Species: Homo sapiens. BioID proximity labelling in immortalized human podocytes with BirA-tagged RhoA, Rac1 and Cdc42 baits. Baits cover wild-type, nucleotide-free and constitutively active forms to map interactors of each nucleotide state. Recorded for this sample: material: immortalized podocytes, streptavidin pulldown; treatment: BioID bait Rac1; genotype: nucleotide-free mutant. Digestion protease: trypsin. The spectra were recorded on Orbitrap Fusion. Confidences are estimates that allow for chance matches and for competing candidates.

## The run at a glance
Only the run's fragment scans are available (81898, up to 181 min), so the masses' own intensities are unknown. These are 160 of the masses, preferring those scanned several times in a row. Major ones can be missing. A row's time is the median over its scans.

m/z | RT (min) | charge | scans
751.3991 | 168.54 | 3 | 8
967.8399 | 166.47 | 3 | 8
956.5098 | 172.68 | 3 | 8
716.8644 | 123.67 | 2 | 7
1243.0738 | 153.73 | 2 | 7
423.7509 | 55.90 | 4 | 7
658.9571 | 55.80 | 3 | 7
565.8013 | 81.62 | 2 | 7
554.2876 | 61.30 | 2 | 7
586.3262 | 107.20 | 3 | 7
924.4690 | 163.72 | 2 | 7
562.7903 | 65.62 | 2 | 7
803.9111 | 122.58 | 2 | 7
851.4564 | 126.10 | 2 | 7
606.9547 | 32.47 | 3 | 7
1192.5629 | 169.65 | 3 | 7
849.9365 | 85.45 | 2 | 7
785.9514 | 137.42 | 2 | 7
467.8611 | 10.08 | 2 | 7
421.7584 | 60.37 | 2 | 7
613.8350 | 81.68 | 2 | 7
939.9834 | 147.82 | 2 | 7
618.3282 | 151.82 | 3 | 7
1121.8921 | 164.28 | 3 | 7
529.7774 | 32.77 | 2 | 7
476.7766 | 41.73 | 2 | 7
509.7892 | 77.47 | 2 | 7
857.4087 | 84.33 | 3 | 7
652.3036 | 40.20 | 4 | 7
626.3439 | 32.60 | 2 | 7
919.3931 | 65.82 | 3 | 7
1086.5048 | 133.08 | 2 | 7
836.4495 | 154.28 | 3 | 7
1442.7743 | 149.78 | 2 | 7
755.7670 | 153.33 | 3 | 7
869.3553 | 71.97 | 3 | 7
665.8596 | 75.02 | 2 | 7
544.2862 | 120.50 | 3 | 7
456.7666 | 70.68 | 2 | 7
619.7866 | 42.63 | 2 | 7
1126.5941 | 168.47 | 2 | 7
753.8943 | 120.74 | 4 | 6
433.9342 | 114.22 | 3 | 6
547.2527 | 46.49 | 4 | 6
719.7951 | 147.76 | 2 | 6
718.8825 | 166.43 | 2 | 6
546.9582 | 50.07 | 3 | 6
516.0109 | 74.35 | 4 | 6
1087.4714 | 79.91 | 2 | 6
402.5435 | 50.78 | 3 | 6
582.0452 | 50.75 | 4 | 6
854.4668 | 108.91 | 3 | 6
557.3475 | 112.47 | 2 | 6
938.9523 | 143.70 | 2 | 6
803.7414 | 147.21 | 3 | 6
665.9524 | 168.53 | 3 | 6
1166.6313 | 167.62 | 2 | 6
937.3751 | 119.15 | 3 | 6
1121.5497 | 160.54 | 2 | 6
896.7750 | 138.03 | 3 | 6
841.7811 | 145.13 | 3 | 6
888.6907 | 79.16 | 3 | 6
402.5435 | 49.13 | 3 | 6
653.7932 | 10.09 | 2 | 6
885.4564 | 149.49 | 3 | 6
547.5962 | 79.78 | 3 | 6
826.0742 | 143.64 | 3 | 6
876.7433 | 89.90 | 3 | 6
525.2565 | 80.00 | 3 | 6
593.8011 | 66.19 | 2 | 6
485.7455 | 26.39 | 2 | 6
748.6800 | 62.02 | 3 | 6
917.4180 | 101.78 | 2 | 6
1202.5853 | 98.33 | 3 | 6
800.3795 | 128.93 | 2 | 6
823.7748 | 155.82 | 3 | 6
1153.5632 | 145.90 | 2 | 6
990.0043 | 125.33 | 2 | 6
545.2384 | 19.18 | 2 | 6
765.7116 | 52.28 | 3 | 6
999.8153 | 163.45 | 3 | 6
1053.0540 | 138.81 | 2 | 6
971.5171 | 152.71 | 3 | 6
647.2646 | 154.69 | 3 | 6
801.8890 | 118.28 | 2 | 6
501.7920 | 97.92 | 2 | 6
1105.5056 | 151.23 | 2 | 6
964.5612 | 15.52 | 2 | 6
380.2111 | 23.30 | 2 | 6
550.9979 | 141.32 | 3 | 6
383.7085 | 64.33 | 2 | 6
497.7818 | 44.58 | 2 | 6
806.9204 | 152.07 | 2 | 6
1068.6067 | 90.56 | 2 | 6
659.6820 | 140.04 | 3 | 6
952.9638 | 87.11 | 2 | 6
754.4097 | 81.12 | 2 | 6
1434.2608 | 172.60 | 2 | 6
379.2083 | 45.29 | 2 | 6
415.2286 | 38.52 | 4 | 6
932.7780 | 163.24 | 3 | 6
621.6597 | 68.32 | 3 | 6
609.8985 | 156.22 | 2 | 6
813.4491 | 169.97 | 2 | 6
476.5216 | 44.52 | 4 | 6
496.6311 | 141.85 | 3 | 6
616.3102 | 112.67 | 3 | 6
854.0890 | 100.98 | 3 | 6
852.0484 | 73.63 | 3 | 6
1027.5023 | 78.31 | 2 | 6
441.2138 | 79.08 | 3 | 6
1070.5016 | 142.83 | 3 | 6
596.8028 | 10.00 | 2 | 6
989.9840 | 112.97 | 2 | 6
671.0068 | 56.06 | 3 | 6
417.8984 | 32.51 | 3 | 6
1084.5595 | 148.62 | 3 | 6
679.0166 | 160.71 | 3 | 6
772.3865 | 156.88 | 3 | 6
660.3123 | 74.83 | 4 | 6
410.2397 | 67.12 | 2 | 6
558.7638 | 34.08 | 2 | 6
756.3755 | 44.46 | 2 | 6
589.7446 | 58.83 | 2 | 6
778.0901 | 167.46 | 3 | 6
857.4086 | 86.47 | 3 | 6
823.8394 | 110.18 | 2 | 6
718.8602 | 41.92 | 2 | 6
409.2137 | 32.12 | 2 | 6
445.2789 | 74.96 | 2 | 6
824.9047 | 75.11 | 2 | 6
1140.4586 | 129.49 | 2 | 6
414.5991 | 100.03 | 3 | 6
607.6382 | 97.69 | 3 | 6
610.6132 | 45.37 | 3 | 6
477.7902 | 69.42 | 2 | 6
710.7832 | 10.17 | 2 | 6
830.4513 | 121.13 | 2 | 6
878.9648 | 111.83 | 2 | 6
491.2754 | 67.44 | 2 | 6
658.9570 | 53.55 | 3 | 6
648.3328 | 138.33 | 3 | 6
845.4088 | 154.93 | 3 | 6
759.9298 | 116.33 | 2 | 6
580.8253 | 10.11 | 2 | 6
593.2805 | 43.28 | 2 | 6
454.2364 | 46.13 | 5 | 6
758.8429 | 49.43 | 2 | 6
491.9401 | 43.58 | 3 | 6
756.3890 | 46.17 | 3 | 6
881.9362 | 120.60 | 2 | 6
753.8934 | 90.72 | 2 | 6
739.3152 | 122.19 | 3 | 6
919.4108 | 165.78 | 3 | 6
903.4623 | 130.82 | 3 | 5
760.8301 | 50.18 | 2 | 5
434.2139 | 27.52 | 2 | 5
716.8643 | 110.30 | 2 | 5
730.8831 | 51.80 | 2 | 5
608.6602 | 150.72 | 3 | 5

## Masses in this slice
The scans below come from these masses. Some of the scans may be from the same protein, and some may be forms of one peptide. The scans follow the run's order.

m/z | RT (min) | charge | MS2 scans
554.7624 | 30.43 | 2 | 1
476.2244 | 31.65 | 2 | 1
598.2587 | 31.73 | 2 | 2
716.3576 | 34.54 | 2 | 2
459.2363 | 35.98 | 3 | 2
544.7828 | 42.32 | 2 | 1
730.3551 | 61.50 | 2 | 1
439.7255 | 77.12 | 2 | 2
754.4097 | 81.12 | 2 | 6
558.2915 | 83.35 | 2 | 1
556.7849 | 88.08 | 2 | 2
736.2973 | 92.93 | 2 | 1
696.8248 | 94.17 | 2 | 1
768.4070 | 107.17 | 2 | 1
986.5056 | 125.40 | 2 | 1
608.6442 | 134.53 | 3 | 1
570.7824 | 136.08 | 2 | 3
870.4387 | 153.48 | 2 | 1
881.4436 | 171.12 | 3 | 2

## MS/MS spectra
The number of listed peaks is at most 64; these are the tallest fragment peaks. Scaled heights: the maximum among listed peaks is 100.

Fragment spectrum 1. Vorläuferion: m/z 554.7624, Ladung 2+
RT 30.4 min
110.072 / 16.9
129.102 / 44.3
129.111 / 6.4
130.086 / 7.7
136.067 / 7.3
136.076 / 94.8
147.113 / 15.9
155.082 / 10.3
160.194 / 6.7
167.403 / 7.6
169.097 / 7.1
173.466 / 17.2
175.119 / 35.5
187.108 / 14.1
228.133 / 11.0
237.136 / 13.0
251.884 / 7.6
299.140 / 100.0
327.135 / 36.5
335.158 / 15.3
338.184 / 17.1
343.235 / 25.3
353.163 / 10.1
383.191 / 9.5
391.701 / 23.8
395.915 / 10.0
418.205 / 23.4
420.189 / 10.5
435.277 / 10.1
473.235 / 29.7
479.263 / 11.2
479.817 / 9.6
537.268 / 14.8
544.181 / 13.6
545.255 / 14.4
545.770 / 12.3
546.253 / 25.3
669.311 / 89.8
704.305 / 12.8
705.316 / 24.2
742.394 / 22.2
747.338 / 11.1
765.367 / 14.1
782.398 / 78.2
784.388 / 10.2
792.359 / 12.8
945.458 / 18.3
ID: YYINHNER
Reliability: 0.98
Assigned peaks:
299.140 a2
136.076 Imm-Y
669.311 y5
782.398 y6
327.135 b2
175.119 y1
473.235 y7++
546.253 p-NH3++
391.701 y6++
418.205 y3
945.458 y7
110.072 Imm-H
335.158 y5++
765.367 y6-NH3
228.133 int. IN
383.191 y6-NH3++

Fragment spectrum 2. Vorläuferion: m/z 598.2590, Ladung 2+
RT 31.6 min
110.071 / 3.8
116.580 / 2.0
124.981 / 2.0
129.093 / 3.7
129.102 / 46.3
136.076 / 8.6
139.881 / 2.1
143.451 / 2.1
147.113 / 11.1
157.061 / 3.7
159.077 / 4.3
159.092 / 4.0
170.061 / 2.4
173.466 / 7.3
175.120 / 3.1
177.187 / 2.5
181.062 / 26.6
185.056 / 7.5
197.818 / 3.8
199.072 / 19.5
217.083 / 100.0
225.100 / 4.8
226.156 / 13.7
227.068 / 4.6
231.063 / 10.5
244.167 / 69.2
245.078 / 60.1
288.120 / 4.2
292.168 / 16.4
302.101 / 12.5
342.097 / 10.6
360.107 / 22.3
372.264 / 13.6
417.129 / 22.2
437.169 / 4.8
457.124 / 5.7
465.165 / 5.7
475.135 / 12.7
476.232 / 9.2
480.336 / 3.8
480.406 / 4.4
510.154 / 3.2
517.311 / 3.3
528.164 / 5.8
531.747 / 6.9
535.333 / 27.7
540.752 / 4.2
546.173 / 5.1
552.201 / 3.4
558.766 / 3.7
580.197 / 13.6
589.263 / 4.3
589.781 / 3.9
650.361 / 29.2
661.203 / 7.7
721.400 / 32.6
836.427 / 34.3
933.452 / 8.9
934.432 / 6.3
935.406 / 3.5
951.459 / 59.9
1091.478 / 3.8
ID: DEDDADYKPK
Reliability: 0.99
Assigned peaks:
217.083 a2
244.167 y2
245.078 b2
951.459 y8
129.102 y1-H2O
836.427 y7
721.400 y6
650.361 y5
535.333 y4
360.107 b3
417.129 int. DDAD
292.168 int. YK
226.156 y2-H2O
372.264 y3
475.135 b4
302.101 int. DDA
147.113 y1
342.097 b3-H2O
231.063 int. DD
476.232 y8++
933.452 y8-H2O
136.076 Imm-Y
661.203 b6
531.747 y9-H2O++
934.432 y8-NH3
528.164 b5-H2O
457.124 b4-H2O
465.165 int. DADY
546.173 b5
227.068 b2-H2O
589.263 p-H2O++
540.752 y9++

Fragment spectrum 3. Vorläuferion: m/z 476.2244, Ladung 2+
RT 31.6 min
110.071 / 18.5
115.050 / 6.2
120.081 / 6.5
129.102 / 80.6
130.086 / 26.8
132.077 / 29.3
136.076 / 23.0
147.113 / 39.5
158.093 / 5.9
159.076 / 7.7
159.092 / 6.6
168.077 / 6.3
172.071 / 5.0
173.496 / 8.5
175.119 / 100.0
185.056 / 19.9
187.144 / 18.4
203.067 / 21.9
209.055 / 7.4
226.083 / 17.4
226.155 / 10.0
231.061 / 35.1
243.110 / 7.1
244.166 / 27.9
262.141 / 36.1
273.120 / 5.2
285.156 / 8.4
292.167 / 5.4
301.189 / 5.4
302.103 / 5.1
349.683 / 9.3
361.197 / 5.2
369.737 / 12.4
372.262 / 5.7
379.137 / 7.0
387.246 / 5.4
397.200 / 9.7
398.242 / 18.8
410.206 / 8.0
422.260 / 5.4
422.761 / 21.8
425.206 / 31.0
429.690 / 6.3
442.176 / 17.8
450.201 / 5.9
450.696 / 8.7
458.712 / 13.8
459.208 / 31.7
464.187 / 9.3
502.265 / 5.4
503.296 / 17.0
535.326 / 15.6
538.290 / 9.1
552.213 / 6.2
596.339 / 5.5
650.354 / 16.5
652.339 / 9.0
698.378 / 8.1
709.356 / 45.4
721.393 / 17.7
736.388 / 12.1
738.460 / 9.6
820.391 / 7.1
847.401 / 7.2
Compared with scan 2, the neutral mass is about 244.07 Da lighter. The peaks in common include scan 2's y1, y2, y3, y4, y5 and y6. Shifted by that mass: scan 2's b4 to 231.061 (b2 here), b5 to 302.103 (b3 here).
ID: DDADYKPK
Reliability: 0.99
Assigned peaks:
129.102 y1-H2O
147.113 y1
231.061 b2
244.166 y2
130.086 y1-NH3
136.076 Imm-Y
203.067 a2
721.393 y6
650.354 y5
535.326 y4
226.155 y2-H2O
410.206 y7-NH3++
372.262 y3
361.197 y6++
302.103 b3

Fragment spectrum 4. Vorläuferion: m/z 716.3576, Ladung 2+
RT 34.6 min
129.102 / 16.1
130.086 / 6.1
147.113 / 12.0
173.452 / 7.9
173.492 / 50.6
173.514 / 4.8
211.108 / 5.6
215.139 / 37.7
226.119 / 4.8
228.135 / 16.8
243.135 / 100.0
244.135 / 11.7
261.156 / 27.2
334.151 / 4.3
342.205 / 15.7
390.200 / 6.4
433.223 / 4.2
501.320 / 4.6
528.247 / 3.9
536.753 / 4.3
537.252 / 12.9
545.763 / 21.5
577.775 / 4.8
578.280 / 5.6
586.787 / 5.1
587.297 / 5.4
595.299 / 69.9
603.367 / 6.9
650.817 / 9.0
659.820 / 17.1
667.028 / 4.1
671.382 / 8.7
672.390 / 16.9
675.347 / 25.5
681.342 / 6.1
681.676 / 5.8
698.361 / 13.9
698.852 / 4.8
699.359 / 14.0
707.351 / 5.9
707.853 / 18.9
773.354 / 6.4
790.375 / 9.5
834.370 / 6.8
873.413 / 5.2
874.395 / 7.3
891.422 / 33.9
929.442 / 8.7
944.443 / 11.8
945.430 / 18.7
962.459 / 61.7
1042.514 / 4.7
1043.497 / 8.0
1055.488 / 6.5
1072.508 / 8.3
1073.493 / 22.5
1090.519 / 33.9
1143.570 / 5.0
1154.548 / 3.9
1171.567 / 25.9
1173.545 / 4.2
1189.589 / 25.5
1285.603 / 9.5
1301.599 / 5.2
ID: LEVQATDREENK
Reliability: 0.99
Assigned peaks:
243.135 b2
595.299 y10++
962.459 y8
215.139 a2
891.422 y7
1090.519 y9
261.156 y2
1171.567 b10
1189.589 y10
675.347 y5
1073.493 y9-NH3
545.763 y9++
707.853 p-NH3++
945.430 y8-NH3
659.820 y11++
228.135 int. VQ
129.102 y1-H2O
342.205 b3
537.252 y9-NH3++
147.113 y1
944.443 y8-H2O
1285.603 b11
790.375 y6
650.817 y11-H2O++
1072.508 y9-H2O
874.395 y7-NH3
390.200 y3
773.354 y6-NH3
130.086 y1-NH3
707.351 p-H2O++
578.280 b10-NH3++ isotope
1301.599 y11-NH3
873.413 y7-H2O
586.787 y10-NH3++
1143.570 a10
577.775 b10-NH3++
1042.514 b9
536.753 y9-H2O++
1154.548 b10-NH3

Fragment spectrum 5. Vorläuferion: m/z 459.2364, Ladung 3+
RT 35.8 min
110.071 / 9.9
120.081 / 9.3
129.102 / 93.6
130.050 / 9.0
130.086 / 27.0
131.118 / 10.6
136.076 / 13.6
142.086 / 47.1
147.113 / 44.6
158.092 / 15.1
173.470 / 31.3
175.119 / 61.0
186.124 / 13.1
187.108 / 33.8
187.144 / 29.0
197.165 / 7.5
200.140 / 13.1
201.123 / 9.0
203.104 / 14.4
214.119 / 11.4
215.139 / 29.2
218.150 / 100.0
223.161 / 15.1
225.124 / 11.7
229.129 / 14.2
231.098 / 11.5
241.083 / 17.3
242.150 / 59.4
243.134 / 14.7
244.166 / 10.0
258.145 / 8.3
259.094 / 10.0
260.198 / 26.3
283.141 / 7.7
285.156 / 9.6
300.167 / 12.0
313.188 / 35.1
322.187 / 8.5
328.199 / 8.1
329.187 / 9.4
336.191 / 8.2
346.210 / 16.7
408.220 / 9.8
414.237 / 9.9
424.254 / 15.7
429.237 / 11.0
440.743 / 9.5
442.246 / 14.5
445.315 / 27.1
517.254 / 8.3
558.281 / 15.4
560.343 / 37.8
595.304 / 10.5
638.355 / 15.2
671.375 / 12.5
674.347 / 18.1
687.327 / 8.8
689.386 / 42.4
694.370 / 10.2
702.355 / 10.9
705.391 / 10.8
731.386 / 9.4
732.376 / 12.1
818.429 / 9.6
ID: K[Carboxymethyl]LEEEEDGKLK
Reliability: 0.75
Assigned peaks:
129.102 y1-H2O
142.086 b2-NH3++
147.113 y1
689.386 y6
560.343 y5
445.315 y4
130.086 y1-NH3
260.198 y2
558.281 b4
223.161 y4++
671.375 y6-H2O
429.237 b3
595.304 y10++
414.237 int. DGKL
818.429 y7
687.327 b5
336.191 y6-H2O++

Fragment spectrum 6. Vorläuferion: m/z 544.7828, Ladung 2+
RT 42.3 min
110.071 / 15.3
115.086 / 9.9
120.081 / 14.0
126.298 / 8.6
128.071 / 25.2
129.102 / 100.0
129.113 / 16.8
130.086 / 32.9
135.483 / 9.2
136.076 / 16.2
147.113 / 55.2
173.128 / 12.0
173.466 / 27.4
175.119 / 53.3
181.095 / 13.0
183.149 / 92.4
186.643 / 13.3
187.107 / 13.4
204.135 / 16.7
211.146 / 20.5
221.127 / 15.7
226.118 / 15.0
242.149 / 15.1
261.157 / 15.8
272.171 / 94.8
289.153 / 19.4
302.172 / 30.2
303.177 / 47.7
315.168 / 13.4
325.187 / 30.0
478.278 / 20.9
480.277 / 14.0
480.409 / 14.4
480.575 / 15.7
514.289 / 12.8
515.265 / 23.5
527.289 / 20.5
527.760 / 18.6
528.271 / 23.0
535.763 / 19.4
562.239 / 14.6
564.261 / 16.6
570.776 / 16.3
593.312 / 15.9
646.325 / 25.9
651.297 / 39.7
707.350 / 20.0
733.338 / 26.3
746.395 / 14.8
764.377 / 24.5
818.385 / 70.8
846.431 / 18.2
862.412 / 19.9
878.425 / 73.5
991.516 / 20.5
ID: PINLSSSENK
Reliability: 0.99
Assigned peaks:
129.102 y1-H2O
183.149 a2
878.425 y8
147.113 y1
651.297 y6
130.086 y1-NH3
325.187 b3
764.377 y7
211.146 b2
991.516 y9
564.261 y5
261.157 y2
315.168 int. NLS

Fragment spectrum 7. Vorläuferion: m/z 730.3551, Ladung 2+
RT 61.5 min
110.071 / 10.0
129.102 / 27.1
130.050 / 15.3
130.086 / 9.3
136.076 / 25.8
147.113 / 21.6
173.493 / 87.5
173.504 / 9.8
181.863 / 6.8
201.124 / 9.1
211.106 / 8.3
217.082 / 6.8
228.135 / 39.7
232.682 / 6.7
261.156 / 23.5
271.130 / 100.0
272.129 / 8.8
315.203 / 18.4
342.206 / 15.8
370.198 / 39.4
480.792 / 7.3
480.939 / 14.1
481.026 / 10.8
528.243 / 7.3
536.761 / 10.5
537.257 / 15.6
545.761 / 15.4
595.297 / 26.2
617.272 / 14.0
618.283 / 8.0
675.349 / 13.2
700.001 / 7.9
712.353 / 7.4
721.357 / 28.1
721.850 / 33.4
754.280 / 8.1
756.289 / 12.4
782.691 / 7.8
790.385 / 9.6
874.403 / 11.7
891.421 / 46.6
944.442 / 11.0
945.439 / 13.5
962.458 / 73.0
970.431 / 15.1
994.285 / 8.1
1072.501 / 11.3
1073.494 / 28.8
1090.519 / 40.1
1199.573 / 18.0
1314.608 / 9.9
Relative to scan 4, this peptide measures about 27.99 Da heavier. Recurring here: that scan's y1, y2, y5, y7, y8, y9, y9++ and y10++. Moved by the same mass: scan 4's b2 to 271.130, b3 to 370.198, b10 to 1199.573.
ID: [Formyl]-LEVQATDREENK
Reliability: 0.90
Assigned peaks:
271.130 b2
962.458 y8
891.421 y7
1090.519 y9
228.135 int. VQ
370.198 b3
721.850 p-NH3++
1073.494 y9-NH3
721.357 p-H2O++
129.102 y1-H2O
595.297 y10++
261.156 y2
147.113 y1
1199.573 b10
342.206 a3
537.257 y9-NH3++
545.761 y9++
945.439 y8-NH3
675.349 y5
874.403 y7-NH3
1072.501 y9-H2O
944.442 y8-H2O
536.761 y9-H2O++
130.086 y1-NH3
217.082 int. TD

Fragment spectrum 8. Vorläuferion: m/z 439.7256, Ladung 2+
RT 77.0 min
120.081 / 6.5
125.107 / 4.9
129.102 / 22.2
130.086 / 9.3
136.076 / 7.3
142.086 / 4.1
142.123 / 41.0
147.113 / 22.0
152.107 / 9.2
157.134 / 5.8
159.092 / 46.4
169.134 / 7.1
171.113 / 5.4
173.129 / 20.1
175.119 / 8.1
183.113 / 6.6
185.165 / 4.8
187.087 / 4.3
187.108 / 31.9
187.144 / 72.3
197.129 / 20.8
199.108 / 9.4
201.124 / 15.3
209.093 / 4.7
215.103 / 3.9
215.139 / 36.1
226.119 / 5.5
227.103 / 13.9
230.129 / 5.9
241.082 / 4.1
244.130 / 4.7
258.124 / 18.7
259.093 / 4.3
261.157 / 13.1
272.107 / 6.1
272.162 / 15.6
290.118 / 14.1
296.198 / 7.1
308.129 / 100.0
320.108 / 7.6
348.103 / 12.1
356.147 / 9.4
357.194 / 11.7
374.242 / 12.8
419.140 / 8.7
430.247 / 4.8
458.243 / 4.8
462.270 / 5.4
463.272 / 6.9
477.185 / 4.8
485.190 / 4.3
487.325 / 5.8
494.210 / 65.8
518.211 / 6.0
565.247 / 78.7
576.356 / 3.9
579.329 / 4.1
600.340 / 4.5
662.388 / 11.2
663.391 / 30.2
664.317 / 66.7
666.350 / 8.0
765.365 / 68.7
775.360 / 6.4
ID: ITVAWC[Carboxymethyl]K
Reliability: 0.99
Assigned peaks:
308.129 y2
565.247 y4
187.144 a2
765.365 y6
664.317 y5
494.210 y3
159.092 Imm-W
215.139 b2
129.102 y1-H2O
147.113 y1
197.129 b2-H2O
173.129 int. TV-CO
258.124 int. AW
272.162 int. TVA
201.124 int. TV
290.118 y2-H2O
348.103 int. WC[Carboxymethyl]
357.194 int. VAW
130.086 y1-NH3
419.140 int. AWC[Carboxymethyl]
320.108 int. WC[Carboxymethyl]-CO
296.198 b3-H2O
183.113 int. TV-H2O
518.211 int. VAWC[Carboxymethyl]
230.129 int. AW-CO
171.113 int. VA
477.185 y3-NH3
458.243 int. TVAW

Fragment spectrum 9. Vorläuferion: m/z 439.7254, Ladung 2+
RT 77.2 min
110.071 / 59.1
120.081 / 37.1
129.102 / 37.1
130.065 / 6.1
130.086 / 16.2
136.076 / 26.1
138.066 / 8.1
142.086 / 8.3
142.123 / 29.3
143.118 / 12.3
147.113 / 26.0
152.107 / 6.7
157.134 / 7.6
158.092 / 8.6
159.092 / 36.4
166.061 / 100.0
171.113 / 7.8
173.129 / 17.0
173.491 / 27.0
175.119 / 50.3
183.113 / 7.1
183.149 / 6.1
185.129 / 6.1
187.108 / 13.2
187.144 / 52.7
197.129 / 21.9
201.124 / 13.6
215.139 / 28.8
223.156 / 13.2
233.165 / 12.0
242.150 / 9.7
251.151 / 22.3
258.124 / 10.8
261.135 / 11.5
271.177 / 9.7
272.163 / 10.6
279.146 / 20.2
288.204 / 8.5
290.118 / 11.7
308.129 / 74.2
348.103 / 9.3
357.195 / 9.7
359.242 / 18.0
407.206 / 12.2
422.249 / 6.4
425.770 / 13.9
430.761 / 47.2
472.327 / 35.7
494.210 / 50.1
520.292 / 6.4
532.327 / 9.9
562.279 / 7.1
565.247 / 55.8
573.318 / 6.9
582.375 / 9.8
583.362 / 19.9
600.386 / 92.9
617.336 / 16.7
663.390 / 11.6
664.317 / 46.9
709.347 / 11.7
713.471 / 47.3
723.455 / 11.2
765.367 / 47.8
The same precursor as scan 8 and at about the same time. Shared peaks include that scan's b2, y1, y2, y3, y4, y5 and y6.
ID: ITVAWC[Carboxymethyl]K
Reliability: 0.99
Assigned peaks:
308.129 y2
565.247 y4
187.144 a2
494.210 y3
765.367 y6
664.317 y5
129.102 y1-H2O
159.092 Imm-W
215.139 b2
147.113 y1
197.129 b2-H2O
130.086 y1-NH3
290.118 y2-H2O
272.163 int. TVA
357.195 int. VAW

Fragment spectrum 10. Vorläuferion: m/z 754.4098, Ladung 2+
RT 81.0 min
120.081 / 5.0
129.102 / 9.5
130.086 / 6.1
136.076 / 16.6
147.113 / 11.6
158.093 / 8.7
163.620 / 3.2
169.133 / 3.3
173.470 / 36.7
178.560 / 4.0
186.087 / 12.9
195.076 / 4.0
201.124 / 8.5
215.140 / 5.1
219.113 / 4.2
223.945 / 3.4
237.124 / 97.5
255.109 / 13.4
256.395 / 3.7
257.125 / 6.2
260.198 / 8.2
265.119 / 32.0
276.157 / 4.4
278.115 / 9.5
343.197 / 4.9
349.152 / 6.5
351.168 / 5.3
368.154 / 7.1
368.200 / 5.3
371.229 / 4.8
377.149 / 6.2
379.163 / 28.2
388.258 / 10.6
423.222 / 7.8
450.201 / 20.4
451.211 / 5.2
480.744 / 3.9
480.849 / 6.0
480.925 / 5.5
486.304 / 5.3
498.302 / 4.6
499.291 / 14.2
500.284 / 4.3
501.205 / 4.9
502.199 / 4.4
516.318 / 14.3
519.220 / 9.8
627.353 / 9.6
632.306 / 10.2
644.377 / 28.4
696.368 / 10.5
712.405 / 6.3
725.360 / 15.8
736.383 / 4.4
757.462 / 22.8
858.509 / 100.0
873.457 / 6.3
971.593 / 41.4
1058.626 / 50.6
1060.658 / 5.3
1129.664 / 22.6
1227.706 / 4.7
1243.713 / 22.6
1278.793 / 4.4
ID: TYNASITLQQQLK
Reliability: 0.99
Assigned peaks:
858.509 y7
237.124 a2
1058.626 y9
971.593 y8
265.119 b2
644.377 y5
379.163 b3
757.462 y6
1243.713 y11
1129.664 y10
450.201 b4
136.076 Imm-Y
516.318 y4
499.291 y4-NH3
186.087 int. NA
147.113 y1
388.258 y3
632.306 b6-H2O
519.220 b5-H2O
627.353 y5-NH3
129.102 y1-H2O
278.115 int. YN
158.093 int. NA-CO
201.124 int. SI
260.198 y2
349.152 int. YNA
257.125 int. QQ
130.086 y1-NH3
486.304 y8++
351.168 a3
215.140 int. IT
343.197 int. TLQ
371.229 y3-NH3

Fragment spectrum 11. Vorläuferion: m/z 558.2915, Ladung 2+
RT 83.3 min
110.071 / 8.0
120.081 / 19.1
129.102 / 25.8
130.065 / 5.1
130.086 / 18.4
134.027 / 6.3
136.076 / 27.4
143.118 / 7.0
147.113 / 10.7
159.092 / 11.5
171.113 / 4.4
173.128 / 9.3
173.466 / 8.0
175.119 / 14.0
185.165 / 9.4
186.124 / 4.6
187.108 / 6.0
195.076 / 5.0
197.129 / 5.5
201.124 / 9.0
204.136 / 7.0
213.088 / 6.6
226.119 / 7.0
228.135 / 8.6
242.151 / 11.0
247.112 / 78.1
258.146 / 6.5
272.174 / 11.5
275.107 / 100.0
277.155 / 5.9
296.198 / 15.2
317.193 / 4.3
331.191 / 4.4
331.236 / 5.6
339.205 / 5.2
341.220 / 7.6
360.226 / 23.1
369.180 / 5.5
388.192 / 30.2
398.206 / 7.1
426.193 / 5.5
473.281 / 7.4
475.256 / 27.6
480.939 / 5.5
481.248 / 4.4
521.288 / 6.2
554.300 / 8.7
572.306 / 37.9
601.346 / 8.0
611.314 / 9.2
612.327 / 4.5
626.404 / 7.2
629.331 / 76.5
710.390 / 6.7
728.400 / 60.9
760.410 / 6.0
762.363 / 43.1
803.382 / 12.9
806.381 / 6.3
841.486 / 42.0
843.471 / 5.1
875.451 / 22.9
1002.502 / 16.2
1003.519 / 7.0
ID: IC[Carboxymethyl]IVGPN[Deamidated]GVGK
Reliability: 0.99
Assigned peaks:
275.107 b2
247.112 a2
629.331 y7
728.400 y8
841.486 y9
572.306 y6
388.192 b3
475.256 y5
129.102 y1-H2O
360.226 y4
130.086 y1-NH3
1002.502 y10
147.113 y1
204.136 y2
213.088 int. PN[Deamidated]
187.108 y2-NH3
369.180 int. VGPN[Deamidated]
186.124 y2-H2O

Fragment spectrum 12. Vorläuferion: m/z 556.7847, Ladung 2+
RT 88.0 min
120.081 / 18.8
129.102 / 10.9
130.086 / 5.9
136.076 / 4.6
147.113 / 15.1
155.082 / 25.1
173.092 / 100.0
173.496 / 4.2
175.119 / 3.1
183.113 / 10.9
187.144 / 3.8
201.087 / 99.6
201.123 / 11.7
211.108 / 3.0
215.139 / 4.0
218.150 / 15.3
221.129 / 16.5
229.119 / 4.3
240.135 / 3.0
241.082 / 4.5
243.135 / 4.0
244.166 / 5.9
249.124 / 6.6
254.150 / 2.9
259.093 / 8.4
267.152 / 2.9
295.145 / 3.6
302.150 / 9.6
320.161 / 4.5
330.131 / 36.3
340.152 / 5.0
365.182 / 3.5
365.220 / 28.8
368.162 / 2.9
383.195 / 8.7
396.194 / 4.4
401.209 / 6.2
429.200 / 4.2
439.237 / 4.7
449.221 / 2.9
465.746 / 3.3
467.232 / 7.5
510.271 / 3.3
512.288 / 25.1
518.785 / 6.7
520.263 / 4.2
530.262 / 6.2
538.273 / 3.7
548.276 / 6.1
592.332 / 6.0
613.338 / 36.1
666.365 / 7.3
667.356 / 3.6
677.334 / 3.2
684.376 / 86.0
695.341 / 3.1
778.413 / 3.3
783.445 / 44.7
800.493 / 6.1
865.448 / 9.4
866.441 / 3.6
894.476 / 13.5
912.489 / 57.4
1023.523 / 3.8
ID: AEEVATFFAK
Reliability: 0.99
Assigned peaks:
173.092 a2
201.087 b2
684.376 y6
912.489 y8
783.445 y7
330.131 b3
613.338 y5
365.220 y3
512.288 y4
120.081 Imm-F
221.129 int. TF-CO
218.150 y2
147.113 y1
894.476 y8-H2O
201.123 y2-NH3
129.102 y1-H2O
302.150 int. ATF-H2O
259.093 int. EE
467.232 int. ATFF
666.365 y6-H2O
249.124 int. TF
548.276 p-NH3++
130.086 y1-NH3
320.161 int. ATF
241.082 int. EE-H2O
396.194 int. TFF
229.119 int. EV
429.200 b4
1023.523 y9-H2O
295.145 int. FF
211.108 int. EV-H2O
267.152 int. FF-CO

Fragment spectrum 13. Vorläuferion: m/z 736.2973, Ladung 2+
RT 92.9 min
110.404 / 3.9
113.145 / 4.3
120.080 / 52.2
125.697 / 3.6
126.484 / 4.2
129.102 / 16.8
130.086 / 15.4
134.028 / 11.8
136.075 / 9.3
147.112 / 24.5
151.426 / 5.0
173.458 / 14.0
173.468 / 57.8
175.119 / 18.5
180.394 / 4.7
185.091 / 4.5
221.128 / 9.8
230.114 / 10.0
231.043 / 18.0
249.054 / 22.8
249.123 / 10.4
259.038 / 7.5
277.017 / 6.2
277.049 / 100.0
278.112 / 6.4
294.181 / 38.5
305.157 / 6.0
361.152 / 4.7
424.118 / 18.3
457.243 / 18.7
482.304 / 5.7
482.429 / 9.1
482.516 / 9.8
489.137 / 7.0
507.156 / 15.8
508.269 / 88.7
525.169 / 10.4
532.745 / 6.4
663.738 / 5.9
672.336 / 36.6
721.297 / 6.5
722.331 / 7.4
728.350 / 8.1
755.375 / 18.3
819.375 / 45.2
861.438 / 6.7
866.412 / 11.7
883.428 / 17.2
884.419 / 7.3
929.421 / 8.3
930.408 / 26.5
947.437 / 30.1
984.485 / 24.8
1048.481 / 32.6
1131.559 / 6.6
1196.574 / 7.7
ID: C[Carboxymethyl]DFTQM[Oxidation]SQYFK
Reliability: 0.99
Assigned peaks:
277.049 b2
120.080 Imm-F
819.375 y6
294.181 y2
672.336 y5
1048.481 y8
947.437 y7
930.408 y7-NH3
984.485 y8-CH4SO
147.112 y1
249.054 a2
457.243 y3
424.118 b3
755.375 y6-CH4SO
883.428 y7-CH4SO
129.102 y1-H2O
507.156 b4-H2O
130.086 y1-NH3
134.028 a1
525.169 b4
249.123 int. FT
230.114 int. TQ
221.128 int. FT-CO
136.075 Imm-Y
929.421 y7-H2O
259.038 b2-H2O

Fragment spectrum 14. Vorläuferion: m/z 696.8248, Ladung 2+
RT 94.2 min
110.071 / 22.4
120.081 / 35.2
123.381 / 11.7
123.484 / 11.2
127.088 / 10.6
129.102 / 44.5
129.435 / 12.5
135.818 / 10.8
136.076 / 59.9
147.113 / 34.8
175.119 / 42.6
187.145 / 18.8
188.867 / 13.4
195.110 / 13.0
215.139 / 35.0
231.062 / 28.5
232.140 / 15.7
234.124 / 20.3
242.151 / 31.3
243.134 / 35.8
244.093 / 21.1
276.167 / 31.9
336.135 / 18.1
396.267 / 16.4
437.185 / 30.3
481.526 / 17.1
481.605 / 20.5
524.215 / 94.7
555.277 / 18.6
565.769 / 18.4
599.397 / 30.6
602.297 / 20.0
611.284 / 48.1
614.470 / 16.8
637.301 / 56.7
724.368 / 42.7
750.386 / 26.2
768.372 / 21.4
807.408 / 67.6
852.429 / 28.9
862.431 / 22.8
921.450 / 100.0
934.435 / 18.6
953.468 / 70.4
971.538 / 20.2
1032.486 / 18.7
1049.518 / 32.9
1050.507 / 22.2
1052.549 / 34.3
ID: DDLQNGLLSTC[Carboxymethyl]R
Reliability: 0.99
Assigned peaks:
921.450 y8
524.215 y4
807.408 y7
637.301 y5
175.119 y1
1049.518 y9
437.185 y3
231.062 b2
750.386 y6
1032.486 y9-NH3
336.135 y2
Another precursor seems to contribute: ELVVTQLGYDTR/2 at m/z 697.37, with b2 243.134, y2 276.167, y5 611.284, y6 724.368, y7 852.429, y8 953.468, y9 1052.549

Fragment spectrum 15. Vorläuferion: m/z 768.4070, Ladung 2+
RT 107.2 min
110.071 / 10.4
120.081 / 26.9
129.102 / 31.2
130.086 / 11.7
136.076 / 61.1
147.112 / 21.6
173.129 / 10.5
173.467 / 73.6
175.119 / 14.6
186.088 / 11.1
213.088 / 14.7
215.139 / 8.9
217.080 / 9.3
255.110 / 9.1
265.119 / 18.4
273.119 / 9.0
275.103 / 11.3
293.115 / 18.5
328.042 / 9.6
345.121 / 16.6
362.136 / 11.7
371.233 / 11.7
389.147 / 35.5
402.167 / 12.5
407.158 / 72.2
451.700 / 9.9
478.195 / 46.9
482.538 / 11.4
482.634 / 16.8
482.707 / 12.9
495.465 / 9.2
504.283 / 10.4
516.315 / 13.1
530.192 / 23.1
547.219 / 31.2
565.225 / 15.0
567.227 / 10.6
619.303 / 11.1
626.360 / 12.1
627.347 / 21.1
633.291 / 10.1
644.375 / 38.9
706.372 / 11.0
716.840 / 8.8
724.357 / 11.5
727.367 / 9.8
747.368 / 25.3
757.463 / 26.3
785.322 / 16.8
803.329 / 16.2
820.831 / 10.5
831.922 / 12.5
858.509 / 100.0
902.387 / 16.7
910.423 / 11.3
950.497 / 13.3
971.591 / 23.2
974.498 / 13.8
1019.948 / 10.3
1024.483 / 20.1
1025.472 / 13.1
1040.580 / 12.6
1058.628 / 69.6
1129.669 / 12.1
Against scan 10, this peptide measures about 27.99 Da heavier. Recurring here: scan 10's y1, y4, y5, y6, y7, y8, y9 and y10. Shifted by that mass: scan 10's b2 to 293.115, b3 to 407.158, b4 to 478.195.
ID: [Formyl]-TYNASITLQQQLK
Reliability: 0.90
Assigned peaks:
858.509 y7
407.158 b3
1058.628 y9
136.076 Imm-Y
478.195 b4
644.375 y5
389.147 b3-H2O
129.102 y1-H2O
547.219 b5-H2O
757.463 y6
971.591 y8
147.112 y1
627.347 y5-NH3
293.115 b2
265.119 a2
565.225 b5
516.315 y4
1129.669 y10
371.233 y3-NH3
130.086 y1-NH3
275.103 b2-H2O
186.088 int. NA
255.110 int. NAS-H2O
273.119 int. NAS
215.139 int. IT

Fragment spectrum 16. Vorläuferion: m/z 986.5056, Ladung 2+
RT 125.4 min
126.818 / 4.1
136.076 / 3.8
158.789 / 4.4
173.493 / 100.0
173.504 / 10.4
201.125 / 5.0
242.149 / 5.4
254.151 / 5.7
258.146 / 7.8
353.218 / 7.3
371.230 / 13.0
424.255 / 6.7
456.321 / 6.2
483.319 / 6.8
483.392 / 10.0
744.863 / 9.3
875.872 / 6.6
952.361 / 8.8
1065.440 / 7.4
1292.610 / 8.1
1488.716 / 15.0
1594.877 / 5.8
ID: ISLGLPVGAVIN[Deamidated]C[Carboxymethyl]ADNTGAK
Reliability: 0.40
Could also be: ISLGLPVGAVINC[Carboxymethyl]ADN[Deamidated]TGAK (0.40)
The doubt is over which residue is modified.
Assigned peaks for the leading candidate:
1488.716 y15
371.230 b4
744.863 y15++
952.361 y9
1292.610 y13
258.146 y3-NH3
1065.440 y10
353.218 b4-H2O
424.255 int. PVGAV
254.151 int. PVG
201.125 b2

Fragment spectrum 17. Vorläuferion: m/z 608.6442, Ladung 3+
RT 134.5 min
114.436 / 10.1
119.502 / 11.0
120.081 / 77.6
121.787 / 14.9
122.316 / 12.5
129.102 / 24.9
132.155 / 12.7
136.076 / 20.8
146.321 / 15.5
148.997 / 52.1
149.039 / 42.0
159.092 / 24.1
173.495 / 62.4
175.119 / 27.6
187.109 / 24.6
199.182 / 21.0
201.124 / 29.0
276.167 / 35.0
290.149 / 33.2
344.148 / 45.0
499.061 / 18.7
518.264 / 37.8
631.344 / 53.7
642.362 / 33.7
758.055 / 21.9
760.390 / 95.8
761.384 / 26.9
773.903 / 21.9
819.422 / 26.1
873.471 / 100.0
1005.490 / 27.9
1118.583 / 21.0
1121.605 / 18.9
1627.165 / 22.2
ID: K[Carboxymethyl]VGWIFTDLVSEDTR
Reliability: 0.35
Assigned peaks:
120.081 Imm-F
276.167 y2
642.362 b5
175.119 y1
819.422 y7
159.092 Imm-W
1118.583 b9

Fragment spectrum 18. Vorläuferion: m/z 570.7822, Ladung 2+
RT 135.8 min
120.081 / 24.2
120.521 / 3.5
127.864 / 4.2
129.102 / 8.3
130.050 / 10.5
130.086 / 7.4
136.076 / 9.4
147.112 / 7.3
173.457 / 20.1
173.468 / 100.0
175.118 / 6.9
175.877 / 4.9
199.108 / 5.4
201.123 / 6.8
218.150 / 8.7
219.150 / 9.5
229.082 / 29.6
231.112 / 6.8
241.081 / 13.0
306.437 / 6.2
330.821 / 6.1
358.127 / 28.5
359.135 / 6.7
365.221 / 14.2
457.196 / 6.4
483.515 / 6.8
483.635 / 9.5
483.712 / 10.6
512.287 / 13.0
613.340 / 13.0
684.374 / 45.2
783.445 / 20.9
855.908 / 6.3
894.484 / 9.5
Compared with scan 12, this peptide measures about 27.99 Da heavier. Recurring here: scan 12's y1, y2, y3, y4, y5, y6 and y7. Moved by the same mass: scan 12's b2 to 229.082, b3 to 358.127, b4 to 457.196.
ID: [Formyl]-AEEVATFFAK
Reliability: 0.85
Assigned peaks:
684.374 y6
229.082 b2
358.127 b3
120.081 Imm-F
783.445 y7
365.221 y3
613.340 y5
512.287 y4
894.484 y8-H2O
218.150 y2
129.102 y1-H2O
130.086 y1-NH3
147.112 y1
201.123 y2-NH3
457.196 b4

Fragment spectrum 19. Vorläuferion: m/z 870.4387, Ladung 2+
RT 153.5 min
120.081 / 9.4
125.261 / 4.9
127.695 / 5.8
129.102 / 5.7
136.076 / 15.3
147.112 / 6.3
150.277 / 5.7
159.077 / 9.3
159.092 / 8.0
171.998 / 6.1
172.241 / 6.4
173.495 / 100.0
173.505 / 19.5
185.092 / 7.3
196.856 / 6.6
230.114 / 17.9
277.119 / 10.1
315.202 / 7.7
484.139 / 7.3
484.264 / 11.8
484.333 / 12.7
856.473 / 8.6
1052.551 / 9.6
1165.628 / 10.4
ID: TGAIC[Carboxymethyl]AIDYTWNLLK
Reliability: 0.90
Assigned peaks:
230.114 b3
136.076 Imm-Y
1165.628 y9
1052.551 y8
159.077 b2
159.092 Imm-W
147.112 y1
129.102 y1-H2O

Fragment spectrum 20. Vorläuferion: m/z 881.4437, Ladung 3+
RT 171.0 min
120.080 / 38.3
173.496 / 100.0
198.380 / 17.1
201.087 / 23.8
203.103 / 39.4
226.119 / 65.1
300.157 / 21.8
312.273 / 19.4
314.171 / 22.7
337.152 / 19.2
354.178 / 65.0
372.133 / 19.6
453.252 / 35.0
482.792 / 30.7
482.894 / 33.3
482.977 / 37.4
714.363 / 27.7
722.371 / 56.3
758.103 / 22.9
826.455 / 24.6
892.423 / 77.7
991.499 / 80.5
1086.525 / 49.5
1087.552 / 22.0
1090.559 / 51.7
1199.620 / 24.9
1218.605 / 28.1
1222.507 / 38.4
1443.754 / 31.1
ID: EALAQC[Carboxymethyl]VLAEIPQQVVGYFNTYK
Reliability: 0.90
Assigned peaks:
991.499 y8
892.423 y7
226.119 int. PQ
354.178 int. PQQ
722.371 y12++
1090.559 y9
1086.525 b10
120.080 Imm-F
1443.754 y12
1218.605 y10
1199.620 b11
201.087 b2
314.171 b3

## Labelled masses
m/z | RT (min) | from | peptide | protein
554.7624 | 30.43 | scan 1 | YYINHNER | PLEKHA5
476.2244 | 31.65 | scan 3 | DDADYKPK | TOP1
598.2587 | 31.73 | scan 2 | DEDDADYKPK | TOP1
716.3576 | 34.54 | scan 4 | LEVQATDREENK | TOP1
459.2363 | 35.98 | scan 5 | K[Carboxymethyl]LEEEEDGKLK (uncertain) | TOP1, if the peptide is right
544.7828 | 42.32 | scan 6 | PINLSSSENK | PLEKHA5
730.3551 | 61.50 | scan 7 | [Formyl]-LEVQATDREENK | TOP1
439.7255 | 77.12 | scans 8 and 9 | ITVAWC[Carboxymethyl]K | TOP1
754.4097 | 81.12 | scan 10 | TYNASITLQQQLK | TOP1
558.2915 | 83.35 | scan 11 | IC[Carboxymethyl]IVGPN[Deamidated]GVGK | ABCF1
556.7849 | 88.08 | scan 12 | AEEVATFFAK | TOP1
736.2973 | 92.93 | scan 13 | C[Carboxymethyl]DFTQM[Oxidation]SQYFK | TOP1
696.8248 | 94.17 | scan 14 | DDLQNGLLSTC[Carboxymethyl]R | PLEKHA5
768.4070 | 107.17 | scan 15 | [Formyl]-TYNASITLQQQLK | TOP1
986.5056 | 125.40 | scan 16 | ISLGLPVGAVIN[Deamidated]C[Carboxymethyl]ADNTGAK (only a guess) | RPL23, if the peptide is right
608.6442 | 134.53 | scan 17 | K[Carboxymethyl]VGWIFTDLVSEDTR (only a guess) | NPLOC4, if the peptide is right
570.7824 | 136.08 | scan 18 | [Formyl]-AEEVATFFAK | TOP1
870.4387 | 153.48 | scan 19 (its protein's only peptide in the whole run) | TGAIC[Carboxymethyl]AIDYTWNLLK | PTPN12 (rests on one peptide)
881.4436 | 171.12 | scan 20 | EALAQC[Carboxymethyl]VLAEIPQQVVGYFNTYK | CPNE3

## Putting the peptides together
- Scans 1, 6 and 14: 3 peptides of Pleckstrin homology domain-containing family A member 5 (PLEKHA5, Q9HAU0). These scans cover residues 73-80, 368-377 and 695-706 of its 1116 residues.
- Scans 2, 3, 4, 7, 8, 9, 10, 12, 13, 15 and 18: 7 peptides of DNA topoisomerase 1 (TOP1, P11387). These scans cover residues 141-150, 253-262, 300-310, 591-603, 701-712 and 728-734 of its 765 residues. Scan 5 may belong here too.